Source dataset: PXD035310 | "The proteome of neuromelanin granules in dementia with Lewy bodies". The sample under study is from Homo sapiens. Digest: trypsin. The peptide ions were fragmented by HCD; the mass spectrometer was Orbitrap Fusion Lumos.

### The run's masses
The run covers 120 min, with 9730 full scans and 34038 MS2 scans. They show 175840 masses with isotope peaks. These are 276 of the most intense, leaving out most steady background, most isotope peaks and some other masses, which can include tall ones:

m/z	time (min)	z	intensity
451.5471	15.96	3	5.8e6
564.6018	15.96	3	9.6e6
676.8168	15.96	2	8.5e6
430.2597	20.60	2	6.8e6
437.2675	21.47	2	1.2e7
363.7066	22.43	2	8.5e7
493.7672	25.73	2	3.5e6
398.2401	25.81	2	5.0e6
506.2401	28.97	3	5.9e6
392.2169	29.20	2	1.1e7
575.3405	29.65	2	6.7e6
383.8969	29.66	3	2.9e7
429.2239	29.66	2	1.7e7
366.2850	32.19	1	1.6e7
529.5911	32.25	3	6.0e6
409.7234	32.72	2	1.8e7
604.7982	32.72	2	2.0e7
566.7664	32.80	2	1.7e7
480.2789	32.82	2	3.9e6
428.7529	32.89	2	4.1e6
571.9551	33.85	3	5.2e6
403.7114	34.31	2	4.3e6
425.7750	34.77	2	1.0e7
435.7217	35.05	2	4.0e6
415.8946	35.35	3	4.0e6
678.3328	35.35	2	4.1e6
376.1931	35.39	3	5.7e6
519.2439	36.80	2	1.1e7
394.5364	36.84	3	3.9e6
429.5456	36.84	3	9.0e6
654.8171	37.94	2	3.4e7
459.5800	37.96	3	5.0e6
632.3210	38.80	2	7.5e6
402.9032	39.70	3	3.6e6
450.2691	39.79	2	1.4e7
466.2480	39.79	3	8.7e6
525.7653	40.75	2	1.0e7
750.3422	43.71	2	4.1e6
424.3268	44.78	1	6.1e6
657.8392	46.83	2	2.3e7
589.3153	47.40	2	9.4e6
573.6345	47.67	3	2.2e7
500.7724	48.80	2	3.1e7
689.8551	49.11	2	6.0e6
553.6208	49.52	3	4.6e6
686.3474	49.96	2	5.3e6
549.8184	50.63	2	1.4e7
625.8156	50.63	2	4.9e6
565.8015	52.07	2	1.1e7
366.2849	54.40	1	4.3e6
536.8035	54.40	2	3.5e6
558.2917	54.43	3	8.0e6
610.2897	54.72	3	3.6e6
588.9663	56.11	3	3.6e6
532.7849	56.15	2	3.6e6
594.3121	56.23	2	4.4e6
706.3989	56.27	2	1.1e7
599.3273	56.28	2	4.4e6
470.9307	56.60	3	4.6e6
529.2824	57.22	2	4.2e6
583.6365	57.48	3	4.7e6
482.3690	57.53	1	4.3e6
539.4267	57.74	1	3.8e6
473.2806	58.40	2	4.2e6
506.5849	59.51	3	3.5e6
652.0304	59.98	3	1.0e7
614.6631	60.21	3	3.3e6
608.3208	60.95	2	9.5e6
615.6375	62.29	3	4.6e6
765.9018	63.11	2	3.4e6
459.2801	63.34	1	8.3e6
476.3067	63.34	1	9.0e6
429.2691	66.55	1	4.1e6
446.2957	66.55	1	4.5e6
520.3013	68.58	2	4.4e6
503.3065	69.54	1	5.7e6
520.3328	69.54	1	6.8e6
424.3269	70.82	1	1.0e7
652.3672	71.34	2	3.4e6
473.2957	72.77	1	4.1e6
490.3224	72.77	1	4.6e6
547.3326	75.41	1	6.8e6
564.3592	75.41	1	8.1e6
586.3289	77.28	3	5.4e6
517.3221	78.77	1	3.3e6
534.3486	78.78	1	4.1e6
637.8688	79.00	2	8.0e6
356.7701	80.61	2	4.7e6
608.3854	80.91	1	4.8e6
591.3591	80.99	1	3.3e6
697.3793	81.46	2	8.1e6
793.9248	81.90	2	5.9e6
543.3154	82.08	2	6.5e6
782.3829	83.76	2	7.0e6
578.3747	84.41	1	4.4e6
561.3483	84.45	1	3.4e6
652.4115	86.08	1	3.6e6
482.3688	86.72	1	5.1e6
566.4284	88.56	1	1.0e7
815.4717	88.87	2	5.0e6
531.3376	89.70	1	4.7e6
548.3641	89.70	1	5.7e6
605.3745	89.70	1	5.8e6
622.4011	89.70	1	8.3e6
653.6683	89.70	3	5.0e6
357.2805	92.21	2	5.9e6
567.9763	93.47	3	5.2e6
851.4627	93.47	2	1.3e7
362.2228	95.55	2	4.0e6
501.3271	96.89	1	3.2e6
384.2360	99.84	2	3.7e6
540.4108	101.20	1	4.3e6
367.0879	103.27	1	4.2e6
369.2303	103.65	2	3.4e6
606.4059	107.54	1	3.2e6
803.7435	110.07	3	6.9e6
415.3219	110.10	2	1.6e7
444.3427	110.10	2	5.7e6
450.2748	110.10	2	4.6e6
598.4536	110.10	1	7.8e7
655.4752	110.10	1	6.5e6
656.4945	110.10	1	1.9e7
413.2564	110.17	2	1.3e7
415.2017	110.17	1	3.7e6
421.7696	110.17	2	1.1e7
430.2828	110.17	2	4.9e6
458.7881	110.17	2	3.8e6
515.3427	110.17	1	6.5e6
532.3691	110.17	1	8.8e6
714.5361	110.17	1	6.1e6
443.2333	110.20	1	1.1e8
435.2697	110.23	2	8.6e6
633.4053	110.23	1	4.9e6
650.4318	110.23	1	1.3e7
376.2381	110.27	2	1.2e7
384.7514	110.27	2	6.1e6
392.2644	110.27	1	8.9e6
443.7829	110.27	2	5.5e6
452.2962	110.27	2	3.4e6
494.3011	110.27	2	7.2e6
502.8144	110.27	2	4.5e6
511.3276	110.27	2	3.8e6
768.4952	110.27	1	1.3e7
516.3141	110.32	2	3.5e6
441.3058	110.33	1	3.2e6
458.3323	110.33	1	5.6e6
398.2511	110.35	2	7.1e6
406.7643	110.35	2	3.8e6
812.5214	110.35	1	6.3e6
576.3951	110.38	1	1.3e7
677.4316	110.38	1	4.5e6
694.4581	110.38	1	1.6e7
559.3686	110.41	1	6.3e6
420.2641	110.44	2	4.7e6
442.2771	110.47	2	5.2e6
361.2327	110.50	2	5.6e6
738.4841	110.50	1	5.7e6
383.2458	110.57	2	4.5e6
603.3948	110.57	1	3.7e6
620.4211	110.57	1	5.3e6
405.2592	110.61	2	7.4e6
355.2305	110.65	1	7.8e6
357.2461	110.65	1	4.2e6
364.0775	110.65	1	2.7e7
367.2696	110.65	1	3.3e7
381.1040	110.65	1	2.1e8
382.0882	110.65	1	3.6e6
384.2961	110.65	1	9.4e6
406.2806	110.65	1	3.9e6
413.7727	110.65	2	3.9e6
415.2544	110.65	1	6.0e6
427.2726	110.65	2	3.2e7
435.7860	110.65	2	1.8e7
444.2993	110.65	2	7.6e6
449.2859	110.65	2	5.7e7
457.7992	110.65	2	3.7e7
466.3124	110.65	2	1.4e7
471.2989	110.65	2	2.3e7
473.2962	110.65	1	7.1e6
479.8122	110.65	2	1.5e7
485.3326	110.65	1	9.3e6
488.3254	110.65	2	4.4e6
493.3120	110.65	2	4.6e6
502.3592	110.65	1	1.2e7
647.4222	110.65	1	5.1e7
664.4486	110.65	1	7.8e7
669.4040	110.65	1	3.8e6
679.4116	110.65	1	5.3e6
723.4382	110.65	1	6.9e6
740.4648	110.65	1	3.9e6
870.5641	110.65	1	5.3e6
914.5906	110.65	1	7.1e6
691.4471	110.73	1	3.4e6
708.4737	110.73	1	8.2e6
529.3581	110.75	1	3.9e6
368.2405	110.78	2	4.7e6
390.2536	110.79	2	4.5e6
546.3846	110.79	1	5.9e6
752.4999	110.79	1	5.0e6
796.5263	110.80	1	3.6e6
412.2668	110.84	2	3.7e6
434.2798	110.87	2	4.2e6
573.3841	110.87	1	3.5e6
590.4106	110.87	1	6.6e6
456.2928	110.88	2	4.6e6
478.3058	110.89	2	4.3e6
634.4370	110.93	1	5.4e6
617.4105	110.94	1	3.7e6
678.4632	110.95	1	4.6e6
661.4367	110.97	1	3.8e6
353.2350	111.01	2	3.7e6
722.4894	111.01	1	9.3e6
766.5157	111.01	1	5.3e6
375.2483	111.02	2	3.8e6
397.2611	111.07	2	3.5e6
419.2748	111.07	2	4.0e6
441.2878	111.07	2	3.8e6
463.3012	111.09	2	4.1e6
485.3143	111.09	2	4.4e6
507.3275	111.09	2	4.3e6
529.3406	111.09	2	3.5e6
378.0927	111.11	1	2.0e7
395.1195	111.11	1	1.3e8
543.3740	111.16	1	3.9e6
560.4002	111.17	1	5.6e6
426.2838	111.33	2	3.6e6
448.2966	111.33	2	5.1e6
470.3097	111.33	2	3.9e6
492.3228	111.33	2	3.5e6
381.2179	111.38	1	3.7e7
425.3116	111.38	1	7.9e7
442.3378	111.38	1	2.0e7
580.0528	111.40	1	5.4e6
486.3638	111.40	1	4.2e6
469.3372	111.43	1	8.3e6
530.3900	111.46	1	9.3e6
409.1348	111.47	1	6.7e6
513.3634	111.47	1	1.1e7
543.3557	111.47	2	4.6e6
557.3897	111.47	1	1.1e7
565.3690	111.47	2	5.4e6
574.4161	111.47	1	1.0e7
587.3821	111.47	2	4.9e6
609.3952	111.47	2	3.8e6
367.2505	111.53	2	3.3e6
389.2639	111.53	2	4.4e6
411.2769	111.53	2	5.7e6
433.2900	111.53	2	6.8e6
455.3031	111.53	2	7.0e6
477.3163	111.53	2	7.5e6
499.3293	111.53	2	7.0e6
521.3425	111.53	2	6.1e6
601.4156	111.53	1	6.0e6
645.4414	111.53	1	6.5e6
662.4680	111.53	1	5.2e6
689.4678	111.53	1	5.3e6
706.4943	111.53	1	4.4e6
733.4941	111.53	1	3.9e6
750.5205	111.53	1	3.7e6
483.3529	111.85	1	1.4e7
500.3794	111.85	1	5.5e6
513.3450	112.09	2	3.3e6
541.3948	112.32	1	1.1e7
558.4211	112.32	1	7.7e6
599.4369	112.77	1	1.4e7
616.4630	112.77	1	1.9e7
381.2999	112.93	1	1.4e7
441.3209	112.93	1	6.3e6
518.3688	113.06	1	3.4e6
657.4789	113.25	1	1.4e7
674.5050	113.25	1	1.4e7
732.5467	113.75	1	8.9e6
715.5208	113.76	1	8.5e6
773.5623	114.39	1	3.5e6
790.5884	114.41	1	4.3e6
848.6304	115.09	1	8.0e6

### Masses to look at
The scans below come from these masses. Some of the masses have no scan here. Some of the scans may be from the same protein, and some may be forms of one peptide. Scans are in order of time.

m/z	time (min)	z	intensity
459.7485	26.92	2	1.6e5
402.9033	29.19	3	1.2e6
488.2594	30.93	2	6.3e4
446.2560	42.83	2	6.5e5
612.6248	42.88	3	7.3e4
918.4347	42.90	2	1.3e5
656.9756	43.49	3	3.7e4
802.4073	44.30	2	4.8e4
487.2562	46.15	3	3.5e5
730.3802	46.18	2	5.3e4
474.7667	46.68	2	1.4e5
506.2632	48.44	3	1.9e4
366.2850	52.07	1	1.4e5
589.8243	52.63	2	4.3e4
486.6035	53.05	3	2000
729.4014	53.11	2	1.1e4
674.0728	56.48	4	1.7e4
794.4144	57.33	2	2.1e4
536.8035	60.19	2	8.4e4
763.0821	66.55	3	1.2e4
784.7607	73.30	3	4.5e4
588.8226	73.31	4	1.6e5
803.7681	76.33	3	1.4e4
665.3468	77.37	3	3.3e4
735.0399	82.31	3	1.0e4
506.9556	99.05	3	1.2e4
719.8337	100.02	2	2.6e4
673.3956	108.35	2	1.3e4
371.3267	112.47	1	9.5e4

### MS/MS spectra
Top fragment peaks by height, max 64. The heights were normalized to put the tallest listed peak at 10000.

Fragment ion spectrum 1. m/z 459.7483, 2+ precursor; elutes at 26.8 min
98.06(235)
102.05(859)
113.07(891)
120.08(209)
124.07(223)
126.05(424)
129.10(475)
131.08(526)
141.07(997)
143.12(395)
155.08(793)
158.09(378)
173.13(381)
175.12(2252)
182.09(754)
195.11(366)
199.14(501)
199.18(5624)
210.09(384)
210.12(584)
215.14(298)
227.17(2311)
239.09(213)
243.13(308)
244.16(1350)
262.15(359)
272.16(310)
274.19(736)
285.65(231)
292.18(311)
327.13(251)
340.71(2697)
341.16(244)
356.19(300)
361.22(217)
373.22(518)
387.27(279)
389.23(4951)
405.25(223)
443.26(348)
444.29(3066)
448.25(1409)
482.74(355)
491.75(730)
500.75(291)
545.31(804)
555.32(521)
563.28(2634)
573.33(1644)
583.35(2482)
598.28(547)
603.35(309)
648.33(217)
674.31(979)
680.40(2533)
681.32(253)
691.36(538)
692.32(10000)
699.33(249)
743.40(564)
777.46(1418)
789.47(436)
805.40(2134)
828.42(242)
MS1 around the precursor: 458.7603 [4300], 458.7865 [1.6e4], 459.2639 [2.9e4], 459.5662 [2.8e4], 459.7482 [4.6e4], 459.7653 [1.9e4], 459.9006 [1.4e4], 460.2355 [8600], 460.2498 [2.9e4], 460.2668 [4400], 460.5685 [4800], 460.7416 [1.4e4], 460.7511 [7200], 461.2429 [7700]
Candidate sequences:
* LLEDSVSR | 99%
Source protein: Paralemmin-1 (PALM, O75781)
Matched peaks:
mz,ion
102.05,immonium E
158.09,y(1)-NH3
175.12,y(1)
199.18,a(2)
215.14,internal LE-CO
227.17,b(2)
243.13,internal LE
262.15,y(2)
361.22,y(3)
448.25,y(4)
563.28,y(5)
674.31,y(6)-H2O
692.32,y(6)
805.40,y(7)

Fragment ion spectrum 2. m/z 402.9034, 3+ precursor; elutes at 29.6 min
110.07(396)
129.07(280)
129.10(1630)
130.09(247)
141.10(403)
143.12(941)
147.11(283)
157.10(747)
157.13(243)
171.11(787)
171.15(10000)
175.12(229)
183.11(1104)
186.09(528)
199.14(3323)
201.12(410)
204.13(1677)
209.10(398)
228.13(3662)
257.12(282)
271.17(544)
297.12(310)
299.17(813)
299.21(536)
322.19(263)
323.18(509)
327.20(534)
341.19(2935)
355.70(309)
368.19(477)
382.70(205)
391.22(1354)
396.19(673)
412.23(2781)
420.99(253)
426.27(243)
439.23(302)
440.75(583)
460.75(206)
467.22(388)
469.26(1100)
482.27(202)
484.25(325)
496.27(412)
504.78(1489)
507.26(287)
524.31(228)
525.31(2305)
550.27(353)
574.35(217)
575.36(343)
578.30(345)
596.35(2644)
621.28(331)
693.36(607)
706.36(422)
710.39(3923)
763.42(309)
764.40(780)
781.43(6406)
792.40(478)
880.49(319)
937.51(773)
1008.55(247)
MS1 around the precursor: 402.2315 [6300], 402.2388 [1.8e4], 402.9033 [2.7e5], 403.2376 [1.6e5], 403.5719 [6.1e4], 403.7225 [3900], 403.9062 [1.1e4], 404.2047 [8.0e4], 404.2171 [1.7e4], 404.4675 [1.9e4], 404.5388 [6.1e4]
Candidate sequences:
* VGVGIRSSYIR | 40%
* other | 60%
Source protein: DNA replication licensing factor MCM5 (MCM5, P33992), if the peptide is right
Matched peaks:
mz,ion
129.10,a(2)
157.10,b(2)
175.12,y(1)
271.17,y(2)-NH3
382.70,y(6)-NH3^2
391.22,y(6)^2
426.27,b(5)
763.42,y(6)-H2O
764.40,y(6)-NH3
781.43,y(6)

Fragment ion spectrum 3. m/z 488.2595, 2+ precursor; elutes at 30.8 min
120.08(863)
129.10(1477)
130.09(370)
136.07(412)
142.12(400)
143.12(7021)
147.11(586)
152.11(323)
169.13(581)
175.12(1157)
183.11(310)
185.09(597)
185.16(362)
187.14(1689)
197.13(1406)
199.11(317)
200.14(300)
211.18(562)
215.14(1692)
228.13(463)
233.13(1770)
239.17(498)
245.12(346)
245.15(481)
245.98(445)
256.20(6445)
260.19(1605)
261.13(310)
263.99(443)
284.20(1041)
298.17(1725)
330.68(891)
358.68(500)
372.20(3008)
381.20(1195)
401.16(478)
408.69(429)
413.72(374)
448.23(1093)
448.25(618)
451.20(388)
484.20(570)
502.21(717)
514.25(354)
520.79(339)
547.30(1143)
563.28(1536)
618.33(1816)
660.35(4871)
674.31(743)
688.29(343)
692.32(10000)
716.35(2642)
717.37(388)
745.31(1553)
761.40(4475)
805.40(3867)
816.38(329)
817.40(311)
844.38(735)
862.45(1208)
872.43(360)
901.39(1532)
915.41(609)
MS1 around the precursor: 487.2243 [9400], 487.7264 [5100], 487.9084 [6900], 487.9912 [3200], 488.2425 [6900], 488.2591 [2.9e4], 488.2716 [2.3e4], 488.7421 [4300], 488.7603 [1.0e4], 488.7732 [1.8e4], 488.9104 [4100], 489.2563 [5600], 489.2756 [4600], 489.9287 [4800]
Relative to scan 1, this peptide measures about 57.02 Da heavier. Recurring here: that scan's y(1), y(4), y(5), y(6) and y(7). Moved by the same mass: that scan's b(2) to 284.20.
Candidate sequences:
* [+57.0215]-LLEDSVSR | 85%
* other | 15%
Source protein: Paralemmin-1 (PALM, O75781)
Matched peaks:
mz,ion
143.12,a(1)
175.12,y(1)
245.12,y(2)-NH3
256.20,a(2)
284.20,b(2)
448.25,y(4)
563.28,y(5)
674.31,y(6)-H2O
692.32,y(6)
805.40,y(7)

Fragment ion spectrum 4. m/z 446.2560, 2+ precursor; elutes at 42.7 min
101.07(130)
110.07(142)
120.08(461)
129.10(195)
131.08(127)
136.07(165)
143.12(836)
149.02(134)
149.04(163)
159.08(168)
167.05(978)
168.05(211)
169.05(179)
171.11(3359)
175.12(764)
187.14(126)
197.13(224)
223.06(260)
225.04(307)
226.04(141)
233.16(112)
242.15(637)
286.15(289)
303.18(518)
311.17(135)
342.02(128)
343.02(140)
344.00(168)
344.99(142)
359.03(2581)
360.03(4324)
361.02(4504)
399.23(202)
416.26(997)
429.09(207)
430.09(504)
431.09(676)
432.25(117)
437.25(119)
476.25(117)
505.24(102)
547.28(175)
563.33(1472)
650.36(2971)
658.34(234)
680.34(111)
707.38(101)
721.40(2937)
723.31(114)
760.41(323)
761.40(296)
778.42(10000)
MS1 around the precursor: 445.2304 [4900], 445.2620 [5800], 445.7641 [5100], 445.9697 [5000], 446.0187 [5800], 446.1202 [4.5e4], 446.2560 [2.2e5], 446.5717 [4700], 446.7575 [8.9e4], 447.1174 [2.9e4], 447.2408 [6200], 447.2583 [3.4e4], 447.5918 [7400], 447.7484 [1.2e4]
Candidate sequences:
* IGASFLQR | 99%
Source protein: Aspartate aminotransferase, mitochondrial (GOT2, P00505)
Matched peaks:
mz,ion
101.07,immonium Q
120.08,immonium F
131.08,internal AS-CO
143.12,a(2)
159.08,internal AS
171.11,b(2)
175.12,y(1)
242.15,b(3)
286.15,y(2)-NH3
303.18,y(2)
311.17,b(4)-H2O
399.23,y(3)-NH3
416.26,y(3)
437.25,precursor-H2O^2
476.25,b(5)
563.33,y(4)
650.36,y(5)
721.40,y(6)
760.41,y(7)-H2O
761.40,y(7)-NH3
778.42,y(7)

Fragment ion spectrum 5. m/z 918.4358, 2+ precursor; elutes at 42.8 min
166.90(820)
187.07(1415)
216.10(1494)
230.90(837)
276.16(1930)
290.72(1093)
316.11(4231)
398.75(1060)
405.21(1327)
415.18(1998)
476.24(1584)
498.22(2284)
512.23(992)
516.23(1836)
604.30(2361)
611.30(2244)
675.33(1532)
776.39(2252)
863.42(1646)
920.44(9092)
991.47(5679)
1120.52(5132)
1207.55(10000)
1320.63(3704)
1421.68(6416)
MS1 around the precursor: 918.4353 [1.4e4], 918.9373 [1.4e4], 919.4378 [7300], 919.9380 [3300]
Candidate sequences:
* ADEVTLSEAGSTAGAAETR | 99%
Source protein: Paralemmin-1 (PALM, O75781)
Matched peaks:
mz,ion
187.07,b(2)
216.10,internal AGS
276.16,y(2)
316.11,b(3)
405.21,y(3)
415.18,b(4)
476.24,y(4)
498.22,b(5)-H2O
516.23,b(5)
604.30,y(6)
611.30,b(6)-H2O
675.33,y(7)
776.39,y(8)
863.42,y(9)
920.44,y(10)
991.47,y(11)
1120.52,y(12)
1207.55,y(13)
1320.63,y(14)
1421.68,y(15)

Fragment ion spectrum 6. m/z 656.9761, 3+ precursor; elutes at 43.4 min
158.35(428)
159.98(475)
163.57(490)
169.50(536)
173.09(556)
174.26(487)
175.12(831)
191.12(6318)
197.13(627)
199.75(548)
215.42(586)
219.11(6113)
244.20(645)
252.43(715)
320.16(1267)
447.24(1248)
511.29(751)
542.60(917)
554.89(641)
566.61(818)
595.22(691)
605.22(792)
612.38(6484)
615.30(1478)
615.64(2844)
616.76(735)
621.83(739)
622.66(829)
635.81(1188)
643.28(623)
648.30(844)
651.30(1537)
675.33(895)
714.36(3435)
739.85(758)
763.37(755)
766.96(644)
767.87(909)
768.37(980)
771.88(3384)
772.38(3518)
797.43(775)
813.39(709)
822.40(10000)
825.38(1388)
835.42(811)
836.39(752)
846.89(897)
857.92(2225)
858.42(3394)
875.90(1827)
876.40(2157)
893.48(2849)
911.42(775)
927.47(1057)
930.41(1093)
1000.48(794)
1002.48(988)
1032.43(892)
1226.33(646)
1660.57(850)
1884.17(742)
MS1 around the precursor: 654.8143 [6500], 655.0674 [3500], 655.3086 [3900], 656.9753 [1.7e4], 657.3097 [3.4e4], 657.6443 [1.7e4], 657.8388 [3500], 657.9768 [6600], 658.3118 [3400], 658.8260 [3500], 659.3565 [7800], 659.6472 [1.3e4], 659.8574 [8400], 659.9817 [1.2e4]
Candidate sequences:
* FATDGEGYKP[+15.9949]C[+57.0215]DPQVIR | 40%
* other | 60%
Source protein: Spectrin beta chain, non-erythrocytic 1 (SPTBN1, Q01082), if the peptide is right
Matched peaks:
mz,ion
175.12,y(1)
191.12,a(2)
219.11,b(2)
320.16,b(3)
612.38,y(5)
651.30,precursor-NH3^3
767.87,y(13)^2
768.37,y(13)^2 13C
825.38,y(14)^2
875.90,y(15)^2
876.40,y(15)^2 13C
911.42,y(16)^2
1000.48,y(8)

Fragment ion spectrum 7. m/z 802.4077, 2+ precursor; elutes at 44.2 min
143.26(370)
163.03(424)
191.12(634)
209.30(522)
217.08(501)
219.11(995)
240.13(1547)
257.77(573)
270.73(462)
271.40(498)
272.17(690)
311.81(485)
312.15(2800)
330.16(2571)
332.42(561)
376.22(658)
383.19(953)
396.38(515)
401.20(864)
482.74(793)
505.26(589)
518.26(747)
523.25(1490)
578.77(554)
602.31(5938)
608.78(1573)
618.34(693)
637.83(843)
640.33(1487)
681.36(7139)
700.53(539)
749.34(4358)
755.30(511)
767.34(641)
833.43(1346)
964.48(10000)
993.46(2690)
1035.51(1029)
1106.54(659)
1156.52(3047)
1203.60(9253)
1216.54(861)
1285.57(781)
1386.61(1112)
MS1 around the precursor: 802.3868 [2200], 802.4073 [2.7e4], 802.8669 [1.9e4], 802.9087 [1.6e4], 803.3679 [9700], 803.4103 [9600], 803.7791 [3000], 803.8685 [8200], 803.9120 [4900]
Candidate sequences:
* ESLAPAAPADPGPASPR | 99%
Source protein: N-terminal EF-hand calcium-binding protein 2 (NECAB2, Q7Z6G3)
Matched peaks:
mz,ion
217.08,b(2)
240.13,internal APA
272.17,y(2)
312.15,b(3)-H2O
330.16,b(3)
383.19,b(4)-H2O
401.20,b(4)
482.74,y(10)^2
518.26,y(11)^2
523.25,internal PAAPAD
602.31,y(13)^2
637.83,y(14)^2
640.33,b(7)
681.36,y(7)
964.48,y(10)
1035.51,y(11)
1106.54,y(12)
1203.60,y(13)
Probably co-isolated: FATEYC[+57.0215]NTIEGTAK (2+, m/z 802.87): b(2) 219.11, y(4) 376.22, y(5) 505.26, y(8) 833.43, y(9) 993.46, y(10) 1156.52, y(12) 1386.61

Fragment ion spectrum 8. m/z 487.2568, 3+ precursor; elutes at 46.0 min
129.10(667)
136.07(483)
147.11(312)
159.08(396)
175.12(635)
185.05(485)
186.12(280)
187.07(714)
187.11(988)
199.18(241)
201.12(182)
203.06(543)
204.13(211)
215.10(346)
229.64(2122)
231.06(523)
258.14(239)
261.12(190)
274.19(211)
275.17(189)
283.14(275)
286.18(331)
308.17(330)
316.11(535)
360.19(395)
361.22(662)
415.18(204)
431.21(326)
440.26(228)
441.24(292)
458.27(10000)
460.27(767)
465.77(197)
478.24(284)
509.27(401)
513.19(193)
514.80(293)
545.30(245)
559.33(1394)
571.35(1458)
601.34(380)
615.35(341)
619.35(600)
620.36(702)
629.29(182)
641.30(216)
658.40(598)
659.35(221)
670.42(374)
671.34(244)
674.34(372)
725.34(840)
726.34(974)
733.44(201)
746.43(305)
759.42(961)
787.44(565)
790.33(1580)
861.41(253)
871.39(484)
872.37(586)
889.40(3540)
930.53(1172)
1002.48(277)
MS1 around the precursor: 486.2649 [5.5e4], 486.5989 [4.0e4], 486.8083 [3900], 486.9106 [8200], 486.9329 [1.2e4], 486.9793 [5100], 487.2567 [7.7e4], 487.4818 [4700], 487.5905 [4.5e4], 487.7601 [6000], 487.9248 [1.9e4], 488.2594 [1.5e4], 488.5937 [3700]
Candidate sequences:
* DDNGKPYVLPSVR | 99%
Source protein: Aspartate aminotransferase, mitochondrial (GOT2, P00505)
Matched peaks:
mz,ion
136.07,immonium Y
175.12,y(1)
186.12,internal GK
187.11,internal SV
203.06,a(2)
229.64,y(4)^2
231.06,b(2)
261.12,internal PY
274.19,y(2)
286.18,y(5)^2
360.19,internal PYV
361.22,y(3)
440.26,y(4)-H2O
441.24,y(4)-NH3
458.27,y(4)
465.77,y(8)^2
513.19,b(5)-NH3
571.35,y(5)
615.35,y(11)^2
670.42,y(6)
790.33,b(7)
861.41,a(8)
871.39,b(8)-H2O
872.37,b(8)-NH3
889.40,b(8)
930.53,y(8)
1002.48,b(9)
Probably co-isolated: GIHPTIISESFQK (3+, m/z 486.27): y(1) 147.11, y(2) 275.17, b(3) 308.17, y(4) 509.27, b(6) 619.35, y(6) 725.34

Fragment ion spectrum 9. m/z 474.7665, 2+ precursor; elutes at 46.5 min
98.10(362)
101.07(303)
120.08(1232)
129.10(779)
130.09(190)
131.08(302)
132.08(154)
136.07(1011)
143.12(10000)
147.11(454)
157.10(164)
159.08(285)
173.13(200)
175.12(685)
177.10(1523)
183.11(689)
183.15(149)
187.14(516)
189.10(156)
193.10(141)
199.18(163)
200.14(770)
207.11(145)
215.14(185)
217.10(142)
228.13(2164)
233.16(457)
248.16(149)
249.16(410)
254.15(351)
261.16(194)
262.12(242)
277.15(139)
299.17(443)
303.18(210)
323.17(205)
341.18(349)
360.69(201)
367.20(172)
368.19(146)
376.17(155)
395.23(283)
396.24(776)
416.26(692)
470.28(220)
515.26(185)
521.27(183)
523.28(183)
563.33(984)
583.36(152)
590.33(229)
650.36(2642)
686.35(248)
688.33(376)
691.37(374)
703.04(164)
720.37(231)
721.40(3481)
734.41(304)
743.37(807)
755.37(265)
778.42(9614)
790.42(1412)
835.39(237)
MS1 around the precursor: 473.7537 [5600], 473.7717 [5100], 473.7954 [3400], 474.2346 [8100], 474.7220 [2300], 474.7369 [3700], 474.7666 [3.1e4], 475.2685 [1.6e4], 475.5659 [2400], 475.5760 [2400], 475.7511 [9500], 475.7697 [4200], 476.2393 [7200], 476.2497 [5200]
Compared with scan 4, this peptide measures about 57.02 Da heavier. Recurring here: that scan's y(1), y(2), y(3), y(4), y(5), y(6) and y(7). Shifted by that mass: scan 4's b(2) to 228.13, b(3) to 299.17.
Candidate sequences:
* [+57.0215]-IGASFLQR | 85%
* other | 15%
Source protein: Aspartate aminotransferase, mitochondrial (GOT2, P00505)
Matched peaks:
mz,ion
101.07,immonium Q
120.08,immonium F
131.08,internal AS-CO
143.12,a(1)
159.08,internal AS
175.12,y(1)
200.14,a(2)
228.13,b(2)
233.16,internal FL-CO
261.16,internal FL
299.17,b(3)
303.18,y(2)
368.19,b(4)-H2O
416.26,y(3)
515.26,b(5)-H2O
563.33,y(4)
650.36,y(5)
721.40,y(6)
778.42,y(7)

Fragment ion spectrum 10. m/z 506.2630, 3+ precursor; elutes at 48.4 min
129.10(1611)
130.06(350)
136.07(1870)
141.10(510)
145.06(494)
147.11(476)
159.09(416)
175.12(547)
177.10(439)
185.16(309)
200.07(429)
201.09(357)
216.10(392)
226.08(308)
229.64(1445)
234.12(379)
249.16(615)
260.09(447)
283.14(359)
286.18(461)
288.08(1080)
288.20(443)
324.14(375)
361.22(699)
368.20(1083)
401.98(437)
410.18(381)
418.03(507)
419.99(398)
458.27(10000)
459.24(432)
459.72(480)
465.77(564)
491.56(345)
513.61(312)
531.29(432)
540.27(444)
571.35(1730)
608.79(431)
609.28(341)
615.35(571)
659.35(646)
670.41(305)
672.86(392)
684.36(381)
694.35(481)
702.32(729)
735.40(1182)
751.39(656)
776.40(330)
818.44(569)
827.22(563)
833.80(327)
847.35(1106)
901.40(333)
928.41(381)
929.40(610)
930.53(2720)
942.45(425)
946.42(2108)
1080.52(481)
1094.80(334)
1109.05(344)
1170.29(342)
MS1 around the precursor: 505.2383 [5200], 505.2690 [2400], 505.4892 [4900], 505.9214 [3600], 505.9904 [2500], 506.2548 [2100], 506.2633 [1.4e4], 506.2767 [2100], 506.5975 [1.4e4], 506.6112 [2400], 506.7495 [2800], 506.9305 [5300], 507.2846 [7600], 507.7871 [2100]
Compared with scan 8, the neutral mass is about 57.02 Da heavier. Recurring here: scan 8's y(4), y(4)^2, y(5), y(5)^2, y(6), y(8), y(8)^2 and y(11)^2. Moved by the same mass: scan 8's b(2) to 288.08, b(7) to 847.35, b(8) to 946.42.
Candidate sequences:
* [+57.0215]-DDNGKPYVLPSVR | 70%
* D[+57.0215]DNGKPYVLPSVR | 20%
* other | 10%
The site of the modification is ambiguous.
Source protein: Aspartate aminotransferase, mitochondrial (GOT2, P00505)
Matched peaks for the leading candidate:
mz,ion
136.07,immonium Y
145.06,a(1)
175.12,y(1)
229.64,y(4)^2
260.09,a(2)
286.18,y(5)^2
288.08,b(2)
361.22,y(3)
458.27,y(4)
465.77,y(8)^2
571.35,y(5)
615.35,y(11)^2
670.41,y(6)
672.86,y(12)^2
847.35,b(7)
928.41,b(8)-H2O
929.40,b(8)-NH3
930.53,y(8)
946.42,b(8)

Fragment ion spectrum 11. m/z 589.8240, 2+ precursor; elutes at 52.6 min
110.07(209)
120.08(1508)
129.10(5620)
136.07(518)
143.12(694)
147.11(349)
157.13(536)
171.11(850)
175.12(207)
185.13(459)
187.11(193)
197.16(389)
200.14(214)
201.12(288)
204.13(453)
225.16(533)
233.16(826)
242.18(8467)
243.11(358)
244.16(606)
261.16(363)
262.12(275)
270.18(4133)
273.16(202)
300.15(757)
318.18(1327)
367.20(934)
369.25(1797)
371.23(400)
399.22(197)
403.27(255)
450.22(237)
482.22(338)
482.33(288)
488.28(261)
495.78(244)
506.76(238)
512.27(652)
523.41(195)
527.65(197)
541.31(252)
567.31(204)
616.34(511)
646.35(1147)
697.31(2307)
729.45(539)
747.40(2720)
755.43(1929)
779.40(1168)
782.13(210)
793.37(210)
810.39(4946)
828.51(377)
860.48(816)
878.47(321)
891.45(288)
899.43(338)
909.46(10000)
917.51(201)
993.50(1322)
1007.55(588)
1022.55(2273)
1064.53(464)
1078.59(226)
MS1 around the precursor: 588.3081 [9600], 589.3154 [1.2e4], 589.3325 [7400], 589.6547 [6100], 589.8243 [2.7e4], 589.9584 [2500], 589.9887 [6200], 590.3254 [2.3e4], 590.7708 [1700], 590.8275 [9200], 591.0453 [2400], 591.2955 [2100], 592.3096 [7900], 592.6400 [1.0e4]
Candidate sequences:
* [+57.0215]-VLVLSQDYGK | 80%
* other | 20%
Source protein: Spectrin beta chain, non-erythrocytic 1 (SPTBN1, Q01082), if the peptide is right
Matched peaks:
mz,ion
129.10,a(1)
136.07,immonium Y
147.11,y(1)
187.11,y(2)-NH3
201.12,internal LS
204.13,y(2)
242.18,a(2)
270.18,b(2)
367.20,y(3)
369.25,b(3)
482.22,y(4)
482.33,b(4)
697.31,y(6)
793.37,y(7)-NH3
810.39,y(7)
891.45,y(8)-H2O
909.46,y(8)
1022.55,y(9)

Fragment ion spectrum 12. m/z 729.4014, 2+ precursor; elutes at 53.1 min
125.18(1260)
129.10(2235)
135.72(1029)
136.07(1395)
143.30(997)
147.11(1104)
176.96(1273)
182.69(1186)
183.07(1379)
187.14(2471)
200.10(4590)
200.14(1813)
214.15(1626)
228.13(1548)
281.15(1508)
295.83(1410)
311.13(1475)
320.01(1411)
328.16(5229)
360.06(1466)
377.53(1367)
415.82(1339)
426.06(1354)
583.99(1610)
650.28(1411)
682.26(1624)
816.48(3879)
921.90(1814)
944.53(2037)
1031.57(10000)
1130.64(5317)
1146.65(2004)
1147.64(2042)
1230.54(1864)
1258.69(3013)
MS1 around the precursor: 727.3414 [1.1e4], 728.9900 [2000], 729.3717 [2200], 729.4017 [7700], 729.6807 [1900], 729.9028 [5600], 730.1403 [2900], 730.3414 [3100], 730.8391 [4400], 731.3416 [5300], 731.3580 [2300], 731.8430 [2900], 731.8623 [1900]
Candidate sequences:
* AQQVSQGLDVLTAK | 90%
Source protein: Vinculin (VCL, P18206)
Matched peaks:
mz,ion
129.10,y(1)-H2O
147.11,y(1)
183.07,b(2)-NH3
200.10,b(2)
200.14,y(2)-H2O
228.13,internal QV
311.13,b(3)-NH3
328.16,b(3)
816.48,y(8)
944.53,y(9)
1031.57,y(10)
1130.64,y(11)
1258.69,y(12)

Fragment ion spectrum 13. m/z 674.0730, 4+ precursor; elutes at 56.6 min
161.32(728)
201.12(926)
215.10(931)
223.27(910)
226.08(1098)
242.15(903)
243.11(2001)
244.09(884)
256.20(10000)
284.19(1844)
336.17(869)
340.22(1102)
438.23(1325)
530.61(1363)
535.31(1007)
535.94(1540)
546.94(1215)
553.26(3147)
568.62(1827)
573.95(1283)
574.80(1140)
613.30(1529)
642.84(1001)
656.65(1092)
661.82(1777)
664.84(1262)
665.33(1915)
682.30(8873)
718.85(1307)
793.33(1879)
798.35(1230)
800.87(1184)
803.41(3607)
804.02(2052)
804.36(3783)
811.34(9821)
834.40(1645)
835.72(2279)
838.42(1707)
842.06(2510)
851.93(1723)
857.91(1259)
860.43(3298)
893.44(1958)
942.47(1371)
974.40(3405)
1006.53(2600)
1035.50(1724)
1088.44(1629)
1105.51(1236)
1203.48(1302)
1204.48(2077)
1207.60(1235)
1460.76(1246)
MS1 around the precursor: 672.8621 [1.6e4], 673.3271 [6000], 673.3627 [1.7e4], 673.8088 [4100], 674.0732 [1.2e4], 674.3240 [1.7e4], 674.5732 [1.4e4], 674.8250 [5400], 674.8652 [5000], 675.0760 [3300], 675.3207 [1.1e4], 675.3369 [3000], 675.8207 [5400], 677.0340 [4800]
Candidate sequences:
* [+57.0215]-LLTQHENIKNEIDNYEEDYQK | 70%
* other | 30%
Source protein: Spectrin beta chain, non-erythrocytic 1 (SPTBN1, Q01082), if the peptide is right
Matched peaks:
mz,ion
226.08,internal EN-H2O
244.09,internal EN
256.20,a(2)
284.19,b(2)
438.23,y(3)
535.94,b(13)^3
553.26,y(4)
573.95,b(14)^3
682.30,y(5)
793.33,y(6)-H2O
803.41,b(13)^2
804.02,y(19)^3
804.36,y(19)^3 13C
811.34,y(6)
851.93,b(14)-NH3^2
860.43,b(14)^2
893.44,b(7)
974.40,y(7)
1006.53,b(8)
1088.44,y(8)
1203.48,y(9)

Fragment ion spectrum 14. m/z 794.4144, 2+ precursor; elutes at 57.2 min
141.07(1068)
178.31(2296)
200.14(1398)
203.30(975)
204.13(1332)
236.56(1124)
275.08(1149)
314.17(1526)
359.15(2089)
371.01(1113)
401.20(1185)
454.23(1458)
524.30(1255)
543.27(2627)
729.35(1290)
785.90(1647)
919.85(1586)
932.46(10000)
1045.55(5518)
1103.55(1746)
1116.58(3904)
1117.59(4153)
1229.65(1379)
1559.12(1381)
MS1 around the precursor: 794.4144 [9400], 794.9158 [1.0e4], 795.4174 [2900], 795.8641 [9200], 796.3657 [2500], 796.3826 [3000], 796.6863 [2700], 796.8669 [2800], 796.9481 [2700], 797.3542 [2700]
Candidate sequences:
* ASAELALGENSEVLK[+57.0215] | 25%
* ASAELALGENSE[+57.0215]VLK | 5%
* ASAELALGE[+57.0215]NSEVLK | 5%
* other | 65%
The site of the modification is ambiguous.
Source protein: Aspartate aminotransferase, mitochondrial (GOT2, P00505), if the peptide is right
Matched peaks for the leading candidate:
mz,ion
141.07,b(2)-H2O
204.13,y(1)
314.17,internal AEL
359.15,b(4)
401.20,internal SAEL
454.23,b(5)-H2O
543.27,b(6)
785.90,precursor-NH3^2
932.46,y(8)
1045.55,y(9)
1116.58,y(10)
1117.59,y(10) 13C

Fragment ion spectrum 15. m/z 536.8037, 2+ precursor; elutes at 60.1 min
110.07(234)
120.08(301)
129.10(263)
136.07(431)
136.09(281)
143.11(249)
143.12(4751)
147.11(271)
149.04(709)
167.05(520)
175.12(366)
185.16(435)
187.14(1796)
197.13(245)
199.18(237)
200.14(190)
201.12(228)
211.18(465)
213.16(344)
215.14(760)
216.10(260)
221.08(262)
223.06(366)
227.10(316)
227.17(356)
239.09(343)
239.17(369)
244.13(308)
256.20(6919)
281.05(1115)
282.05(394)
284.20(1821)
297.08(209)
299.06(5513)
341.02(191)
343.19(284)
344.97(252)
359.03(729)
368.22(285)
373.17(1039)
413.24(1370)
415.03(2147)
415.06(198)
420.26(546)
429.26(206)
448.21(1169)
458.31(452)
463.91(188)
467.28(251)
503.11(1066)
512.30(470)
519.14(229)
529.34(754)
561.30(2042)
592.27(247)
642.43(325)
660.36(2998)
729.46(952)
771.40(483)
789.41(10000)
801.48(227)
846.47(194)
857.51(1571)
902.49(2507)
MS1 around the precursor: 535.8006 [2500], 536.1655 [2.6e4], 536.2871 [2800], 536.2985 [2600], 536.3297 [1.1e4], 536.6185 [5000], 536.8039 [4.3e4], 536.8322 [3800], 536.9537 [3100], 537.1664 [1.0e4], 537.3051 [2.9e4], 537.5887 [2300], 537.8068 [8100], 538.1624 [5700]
Candidate sequences:
* [+57.0215]-LLEVLSGER | 80%
* [+57.0215]-LLEVISGER | 5%
* other | 15%
Leucine and isoleucine cannot be told apart here.
Source protein: Spectrin beta chain, non-erythrocytic 1 (SPTBN1, Q01082) (or a close relative)
Matched peaks for the leading candidate:
mz,ion
143.12,a(1)
175.12,y(1)
185.16,internal VL-CO
201.12,internal LS
213.16,internal VL
216.10,y(4)-NH3^2
256.20,a(2)
284.20,b(2)
413.24,b(3)
448.21,y(4)
512.30,b(4)
561.30,y(5)
660.36,y(6)
771.40,y(7)-H2O
789.41,y(7)
902.49,y(8)

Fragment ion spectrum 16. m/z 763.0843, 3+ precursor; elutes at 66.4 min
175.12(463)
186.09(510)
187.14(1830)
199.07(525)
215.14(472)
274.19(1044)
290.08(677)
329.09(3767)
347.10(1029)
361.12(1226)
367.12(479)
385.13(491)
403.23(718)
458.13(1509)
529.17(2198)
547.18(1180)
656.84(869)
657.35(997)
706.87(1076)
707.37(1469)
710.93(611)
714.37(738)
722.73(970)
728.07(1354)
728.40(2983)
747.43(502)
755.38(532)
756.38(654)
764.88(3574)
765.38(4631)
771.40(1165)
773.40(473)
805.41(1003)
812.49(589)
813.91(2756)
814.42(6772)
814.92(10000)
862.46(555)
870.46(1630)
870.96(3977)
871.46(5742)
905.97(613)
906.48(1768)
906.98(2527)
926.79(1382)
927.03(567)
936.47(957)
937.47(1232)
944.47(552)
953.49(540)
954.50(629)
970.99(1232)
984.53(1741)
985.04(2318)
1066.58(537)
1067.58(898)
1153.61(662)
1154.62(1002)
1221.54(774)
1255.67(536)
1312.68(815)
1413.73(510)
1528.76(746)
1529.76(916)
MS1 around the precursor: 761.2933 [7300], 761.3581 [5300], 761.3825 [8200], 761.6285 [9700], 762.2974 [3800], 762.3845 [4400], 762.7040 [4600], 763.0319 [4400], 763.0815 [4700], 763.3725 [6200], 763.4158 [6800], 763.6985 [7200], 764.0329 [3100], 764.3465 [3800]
Candidate sequences: none found

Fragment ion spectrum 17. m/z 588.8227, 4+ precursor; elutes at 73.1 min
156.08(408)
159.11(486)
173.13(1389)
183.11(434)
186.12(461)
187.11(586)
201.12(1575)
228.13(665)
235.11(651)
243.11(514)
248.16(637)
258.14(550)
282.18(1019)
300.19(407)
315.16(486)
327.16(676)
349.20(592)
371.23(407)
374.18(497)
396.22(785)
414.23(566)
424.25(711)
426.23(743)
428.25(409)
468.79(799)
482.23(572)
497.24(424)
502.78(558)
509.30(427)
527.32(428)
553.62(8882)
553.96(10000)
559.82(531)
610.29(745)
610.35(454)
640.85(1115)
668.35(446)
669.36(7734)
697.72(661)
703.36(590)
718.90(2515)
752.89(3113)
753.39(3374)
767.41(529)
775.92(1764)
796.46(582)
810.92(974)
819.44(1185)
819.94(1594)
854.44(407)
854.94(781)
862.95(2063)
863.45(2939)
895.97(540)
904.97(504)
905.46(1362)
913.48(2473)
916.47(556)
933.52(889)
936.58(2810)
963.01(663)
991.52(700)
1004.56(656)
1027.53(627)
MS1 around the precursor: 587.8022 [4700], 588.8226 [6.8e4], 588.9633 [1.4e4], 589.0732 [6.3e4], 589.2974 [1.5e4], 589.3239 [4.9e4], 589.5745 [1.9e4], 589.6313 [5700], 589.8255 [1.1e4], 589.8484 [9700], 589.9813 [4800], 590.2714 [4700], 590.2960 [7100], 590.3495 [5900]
Candidate sequences:
* ISVAGVTSSNVGYLAHAIHQVTK | 99%
Source protein: Aspartate aminotransferase, mitochondrial (GOT2, P00505)
Matched peaks:
mz,ion
159.11,internal SV-CO
173.13,a(2)
183.11,b(2)-H2O
187.11,internal SV
201.12,b(2)
228.13,internal QV
248.16,y(2)
258.14,internal SVA
282.18,b(3)-H2O
300.19,b(3)
315.16,internal SVAG
371.23,b(4)
428.25,b(5)
502.78,y(9)^2
509.30,b(6)-H2O
527.32,b(6)
610.35,b(7)-H2O
640.85,y(11)^2
669.36,y(12)^2
718.90,y(13)^2
767.41,y(14)-NH3^2
775.92,y(14)^2
796.46,y(7)
810.92,y(15)-NH3^2
819.44,y(15)^2
819.94,y(15)^2 13C
854.44,y(16)-NH3^2
854.94,y(16)-NH3^2 13C
862.95,y(16)^2
863.45,y(16)^2 13C
904.97,y(17)-NH3^2
913.48,y(17)^2
916.47,b(10)
933.52,y(8)
963.01,y(18)^2
991.52,y(19)^2
1004.56,y(9)

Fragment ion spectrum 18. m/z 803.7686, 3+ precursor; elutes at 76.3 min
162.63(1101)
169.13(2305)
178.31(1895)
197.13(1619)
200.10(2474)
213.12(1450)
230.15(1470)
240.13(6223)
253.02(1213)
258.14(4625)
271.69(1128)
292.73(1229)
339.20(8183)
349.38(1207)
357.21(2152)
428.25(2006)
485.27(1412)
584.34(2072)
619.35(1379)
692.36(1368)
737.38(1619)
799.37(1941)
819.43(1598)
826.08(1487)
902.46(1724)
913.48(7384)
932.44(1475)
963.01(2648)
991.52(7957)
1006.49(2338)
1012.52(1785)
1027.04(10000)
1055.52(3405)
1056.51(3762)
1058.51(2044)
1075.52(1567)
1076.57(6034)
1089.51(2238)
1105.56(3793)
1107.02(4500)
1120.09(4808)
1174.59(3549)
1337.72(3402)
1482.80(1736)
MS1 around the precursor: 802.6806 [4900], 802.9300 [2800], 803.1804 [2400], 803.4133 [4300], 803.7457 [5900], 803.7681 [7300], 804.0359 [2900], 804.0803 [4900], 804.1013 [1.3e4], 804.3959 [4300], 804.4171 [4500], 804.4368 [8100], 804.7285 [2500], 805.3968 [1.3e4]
Candidate sequences:
* [+57.0215]-ISVAGVTSSNVGYLAHAIHQVTK | 40%
* other | 60%
Source protein: Aspartate aminotransferase, mitochondrial (GOT2, P00505), if the peptide is right
Matched peaks:
mz,ion
230.15,a(2)
240.13,b(2)-H2O
258.14,b(2)
339.20,b(3)-H2O
357.21,b(3)
428.25,b(4)
485.27,b(5)
584.34,b(6)
819.43,y(15)^2
913.48,y(17)^2
963.01,y(18)^2
991.52,y(19)^2
1027.04,y(20)^2
1076.57,y(21)^2
1120.09,y(22)^2
1337.72,y(12)

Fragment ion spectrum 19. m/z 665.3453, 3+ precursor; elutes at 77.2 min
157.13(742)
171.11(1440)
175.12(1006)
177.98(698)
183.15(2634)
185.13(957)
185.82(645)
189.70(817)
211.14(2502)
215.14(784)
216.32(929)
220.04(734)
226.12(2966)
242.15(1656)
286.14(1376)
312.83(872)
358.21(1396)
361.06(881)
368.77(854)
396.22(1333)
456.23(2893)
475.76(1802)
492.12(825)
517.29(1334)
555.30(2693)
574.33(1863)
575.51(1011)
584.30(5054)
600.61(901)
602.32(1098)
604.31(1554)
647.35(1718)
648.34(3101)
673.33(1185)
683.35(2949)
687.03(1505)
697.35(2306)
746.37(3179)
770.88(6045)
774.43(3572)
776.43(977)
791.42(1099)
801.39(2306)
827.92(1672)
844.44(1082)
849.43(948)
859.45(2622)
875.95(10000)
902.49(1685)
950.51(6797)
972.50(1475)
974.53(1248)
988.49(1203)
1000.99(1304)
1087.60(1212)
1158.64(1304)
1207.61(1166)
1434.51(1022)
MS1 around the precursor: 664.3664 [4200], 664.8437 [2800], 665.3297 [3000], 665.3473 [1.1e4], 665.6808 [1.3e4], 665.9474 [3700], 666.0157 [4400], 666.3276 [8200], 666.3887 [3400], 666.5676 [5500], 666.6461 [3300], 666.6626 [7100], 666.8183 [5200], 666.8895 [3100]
Candidate sequences:
* GSVPLFWEQPGLQVGSHR | 99%
Source protein: Synaptojanin-1 (SYNJ1, O43426)
Matched peaks:
mz,ion
175.12,y(1)
226.12,b(3)-H2O
358.21,internal PLF
396.22,internal QPGL
456.23,y(4)
475.76,y(9)^2
555.30,y(5)
584.30,y(15)^3
604.31,y(11)^2
673.33,internal PLFWE
683.35,y(6)
697.35,y(12)^2
770.88,y(13)^2
801.39,internal PLFWEQ
875.95,y(15)^2
950.51,y(9)
1207.61,y(11)

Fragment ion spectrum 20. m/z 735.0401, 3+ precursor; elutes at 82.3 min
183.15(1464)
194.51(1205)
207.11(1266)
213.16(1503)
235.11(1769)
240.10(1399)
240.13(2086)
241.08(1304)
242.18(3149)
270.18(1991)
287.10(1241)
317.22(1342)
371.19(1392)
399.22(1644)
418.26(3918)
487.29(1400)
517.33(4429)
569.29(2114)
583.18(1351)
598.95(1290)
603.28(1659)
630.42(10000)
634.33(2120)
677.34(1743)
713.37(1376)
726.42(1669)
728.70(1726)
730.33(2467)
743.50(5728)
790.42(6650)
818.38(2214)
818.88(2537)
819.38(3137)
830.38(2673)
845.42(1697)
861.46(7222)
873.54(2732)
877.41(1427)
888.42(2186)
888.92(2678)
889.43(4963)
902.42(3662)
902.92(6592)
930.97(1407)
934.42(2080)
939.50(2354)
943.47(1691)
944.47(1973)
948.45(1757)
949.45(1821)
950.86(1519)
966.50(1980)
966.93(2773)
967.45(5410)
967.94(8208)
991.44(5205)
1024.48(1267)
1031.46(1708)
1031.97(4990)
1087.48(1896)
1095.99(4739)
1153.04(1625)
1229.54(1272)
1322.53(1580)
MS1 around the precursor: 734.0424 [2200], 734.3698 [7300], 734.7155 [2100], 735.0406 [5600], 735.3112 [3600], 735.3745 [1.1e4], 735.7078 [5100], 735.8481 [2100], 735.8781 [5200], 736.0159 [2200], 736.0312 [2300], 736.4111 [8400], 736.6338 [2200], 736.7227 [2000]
Candidate sequences:
* [+57.0215]-VIESTQDLGNDLAGVM[+15.9949]ALQR | 35%
* other | 65%
Source protein: Spectrin beta chain, non-erythrocytic 1 (SPTBN1, Q01082), if the peptide is right
Matched peaks:
mz,ion
242.18,a(2)
270.18,b(2)
399.22,b(3)
487.29,y(4)
569.29,b(5)-H2O
634.33,y(5)
726.42,y(7)-CH4SO
790.42,y(7)
830.38,b(7)
861.46,y(8)
943.47,b(8)
944.47,b(8) 13C

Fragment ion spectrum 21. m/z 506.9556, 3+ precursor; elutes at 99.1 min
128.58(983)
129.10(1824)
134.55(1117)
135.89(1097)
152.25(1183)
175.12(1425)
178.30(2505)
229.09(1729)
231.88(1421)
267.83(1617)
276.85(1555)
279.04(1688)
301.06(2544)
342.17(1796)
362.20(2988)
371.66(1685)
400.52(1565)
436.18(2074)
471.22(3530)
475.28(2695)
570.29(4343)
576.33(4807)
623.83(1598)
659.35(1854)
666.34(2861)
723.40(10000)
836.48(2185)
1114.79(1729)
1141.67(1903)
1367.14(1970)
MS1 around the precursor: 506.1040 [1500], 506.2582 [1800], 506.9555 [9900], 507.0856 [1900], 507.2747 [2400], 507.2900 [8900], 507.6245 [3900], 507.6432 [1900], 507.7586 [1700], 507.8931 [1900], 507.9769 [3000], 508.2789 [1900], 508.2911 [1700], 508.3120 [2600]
Candidate sequences:
* [+57.0215]-GNLEVLLFTIQSK | 75%
* other | 25%
Source protein: Spectrin beta chain, non-erythrocytic 1 (SPTBN1, Q01082) (or a close relative), if the peptide is right
Matched peaks:
mz,ion
129.10,y(1)-H2O
229.09,b(2)
342.17,b(3)
362.20,y(3)
471.22,b(4)
475.28,y(4)
570.29,b(5)
576.33,y(5)
666.34,b(6)-NH3
723.40,y(6)
836.48,y(7)

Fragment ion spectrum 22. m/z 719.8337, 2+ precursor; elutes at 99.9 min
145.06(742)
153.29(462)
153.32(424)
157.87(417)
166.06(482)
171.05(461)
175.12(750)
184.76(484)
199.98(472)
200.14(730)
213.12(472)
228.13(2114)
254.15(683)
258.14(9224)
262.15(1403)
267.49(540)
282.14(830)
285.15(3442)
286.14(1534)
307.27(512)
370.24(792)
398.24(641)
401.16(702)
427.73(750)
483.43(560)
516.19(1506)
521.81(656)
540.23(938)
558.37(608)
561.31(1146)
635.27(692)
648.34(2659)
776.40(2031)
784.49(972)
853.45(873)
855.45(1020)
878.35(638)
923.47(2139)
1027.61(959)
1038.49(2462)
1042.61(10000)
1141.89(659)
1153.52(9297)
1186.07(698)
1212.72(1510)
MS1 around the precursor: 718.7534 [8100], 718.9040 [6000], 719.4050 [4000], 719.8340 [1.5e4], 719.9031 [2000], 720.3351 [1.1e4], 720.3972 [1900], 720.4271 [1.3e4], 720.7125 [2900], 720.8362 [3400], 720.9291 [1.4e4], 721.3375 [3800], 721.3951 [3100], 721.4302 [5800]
Candidate sequences:
* [+57.0215]-DLDDFQSWLSR | 60%
* D[+57.0215]LDDFQSWLSR | 10%
* other | 30%
The site of the modification is ambiguous.
Source protein: Spectrin beta chain, non-erythrocytic 1 (SPTBN1, Q01082), if the peptide is right
Matched peaks for the leading candidate:
mz,ion
145.06,a(1)
175.12,y(1)
258.14,a(2)
262.15,y(2)
286.14,b(2)
401.16,b(3)
516.19,b(4)
561.31,y(4)
648.34,y(5)
776.40,y(6)
878.35,b(7)
923.47,y(7)
1038.49,y(8)
1153.52,y(9)

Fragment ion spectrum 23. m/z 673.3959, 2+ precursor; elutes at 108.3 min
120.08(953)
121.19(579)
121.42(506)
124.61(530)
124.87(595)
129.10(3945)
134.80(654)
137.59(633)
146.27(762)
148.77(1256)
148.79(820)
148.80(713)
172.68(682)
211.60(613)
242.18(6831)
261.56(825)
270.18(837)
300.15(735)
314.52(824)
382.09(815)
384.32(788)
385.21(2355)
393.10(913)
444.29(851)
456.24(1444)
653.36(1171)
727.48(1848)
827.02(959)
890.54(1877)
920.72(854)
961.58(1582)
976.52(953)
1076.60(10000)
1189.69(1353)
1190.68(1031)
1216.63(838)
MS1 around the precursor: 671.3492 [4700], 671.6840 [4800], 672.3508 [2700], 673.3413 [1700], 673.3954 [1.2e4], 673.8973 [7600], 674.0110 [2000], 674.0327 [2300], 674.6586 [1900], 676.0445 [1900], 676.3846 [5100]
Candidate sequences:
* [+57.0215]-VLDAYGLLGVLR | 85%
* other | 15%
Source protein: Synaptojanin-1 (SYNJ1, O43426)
Matched peaks:
mz,ion
129.10,a(1)
242.18,a(2)
270.18,b(2)
300.15,internal LDA
385.21,b(3)
444.29,y(4)
456.24,b(4)
727.48,y(7)
890.54,y(8)
961.58,y(9)
1076.60,y(10)
1189.69,y(11)

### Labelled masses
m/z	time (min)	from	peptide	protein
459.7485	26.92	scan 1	LLEDSVSR	PALM
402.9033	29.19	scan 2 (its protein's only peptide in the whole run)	VGVGIRSSYIR (only a guess)	MCM5, if the peptide is right (rests on one peptide)
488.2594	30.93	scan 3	[+57.0215]-LLEDSVSR	PALM
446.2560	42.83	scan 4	IGASFLQR	GOT2
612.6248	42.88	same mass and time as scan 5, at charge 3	ADEVTLSEAGSTAGAAETR	PALM
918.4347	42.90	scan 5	ADEVTLSEAGSTAGAAETR	PALM
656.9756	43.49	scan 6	FATDGEGYKP[+15.9949]C[+57.0215]DPQVIR (only a guess)	SPTBN1, if the peptide is right
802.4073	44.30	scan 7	ESLAPAAPADPGPASPR	NECAB2
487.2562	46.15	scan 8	DDNGKPYVLPSVR	GOT2
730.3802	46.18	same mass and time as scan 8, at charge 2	DDNGKPYVLPSVR	GOT2
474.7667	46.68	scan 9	[+57.0215]-IGASFLQR	GOT2
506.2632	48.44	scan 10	[+57.0215]-DDNGKPYVLPSVR (site uncertain)	GOT2
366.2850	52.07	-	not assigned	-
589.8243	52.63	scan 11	[+57.0215]-VLVLSQDYGK (uncertain)	SPTBN1, if the peptide is right
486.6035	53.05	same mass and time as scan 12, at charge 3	AQQVSQGLDVLTAK	VCL
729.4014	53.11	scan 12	AQQVSQGLDVLTAK	VCL
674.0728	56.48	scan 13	[+57.0215]-LLTQHENIKNEIDNYEEDYQK (uncertain)	SPTBN1, if the peptide is right
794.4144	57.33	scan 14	ASAELALGENSEVLK[+57.0215] (only a guess)	GOT2, if the peptide is right
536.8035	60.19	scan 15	[+57.0215]-LLEVLSGER (I or L uncertain)	SPTBN1 (or a close relative)
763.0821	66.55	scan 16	not assigned	-
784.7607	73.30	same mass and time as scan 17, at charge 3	ISVAGVTSSNVGYLAHAIHQVTK	GOT2
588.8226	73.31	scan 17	ISVAGVTSSNVGYLAHAIHQVTK	GOT2
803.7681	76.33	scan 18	[+57.0215]-ISVAGVTSSNVGYLAHAIHQVTK (only a guess)	GOT2, if the peptide is right
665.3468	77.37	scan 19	GSVPLFWEQPGLQVGSHR	SYNJ1
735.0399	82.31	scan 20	[+57.0215]-VIESTQDLGNDLAGVM[+15.9949]ALQR (only a guess)	SPTBN1, if the peptide is right
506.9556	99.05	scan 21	[+57.0215]-GNLEVLLFTIQSK (uncertain)	SPTBN1 (or a close relative), if the peptide is right
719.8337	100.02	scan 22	[+57.0215]-DLDDFQSWLSR (uncertain)	SPTBN1, if the peptide is right
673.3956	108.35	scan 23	[+57.0215]-VLDAYGLLGVLR	SYNJ1
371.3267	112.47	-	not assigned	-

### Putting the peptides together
- Scans 1, 3 and 5: 2 peptides of Paralemmin-1 (PALM, O75781). These scans cover residues 83-90 and 239-257 of its 387 residues.
- Scans 4, 8, 9, 10 and 17: 3 peptides of Aspartate aminotransferase, mitochondrial (GOT2, P00505). These scans cover residues 69-81, 140-147 and 408-430 of its 430 residues. Scans 14 and 18 may belong here too.
- Scans 19 and 23: 2 peptides of Synaptojanin-1 (SYNJ1, O43426). These scans cover residues 56-67 and 251-268 of its 1573 residues.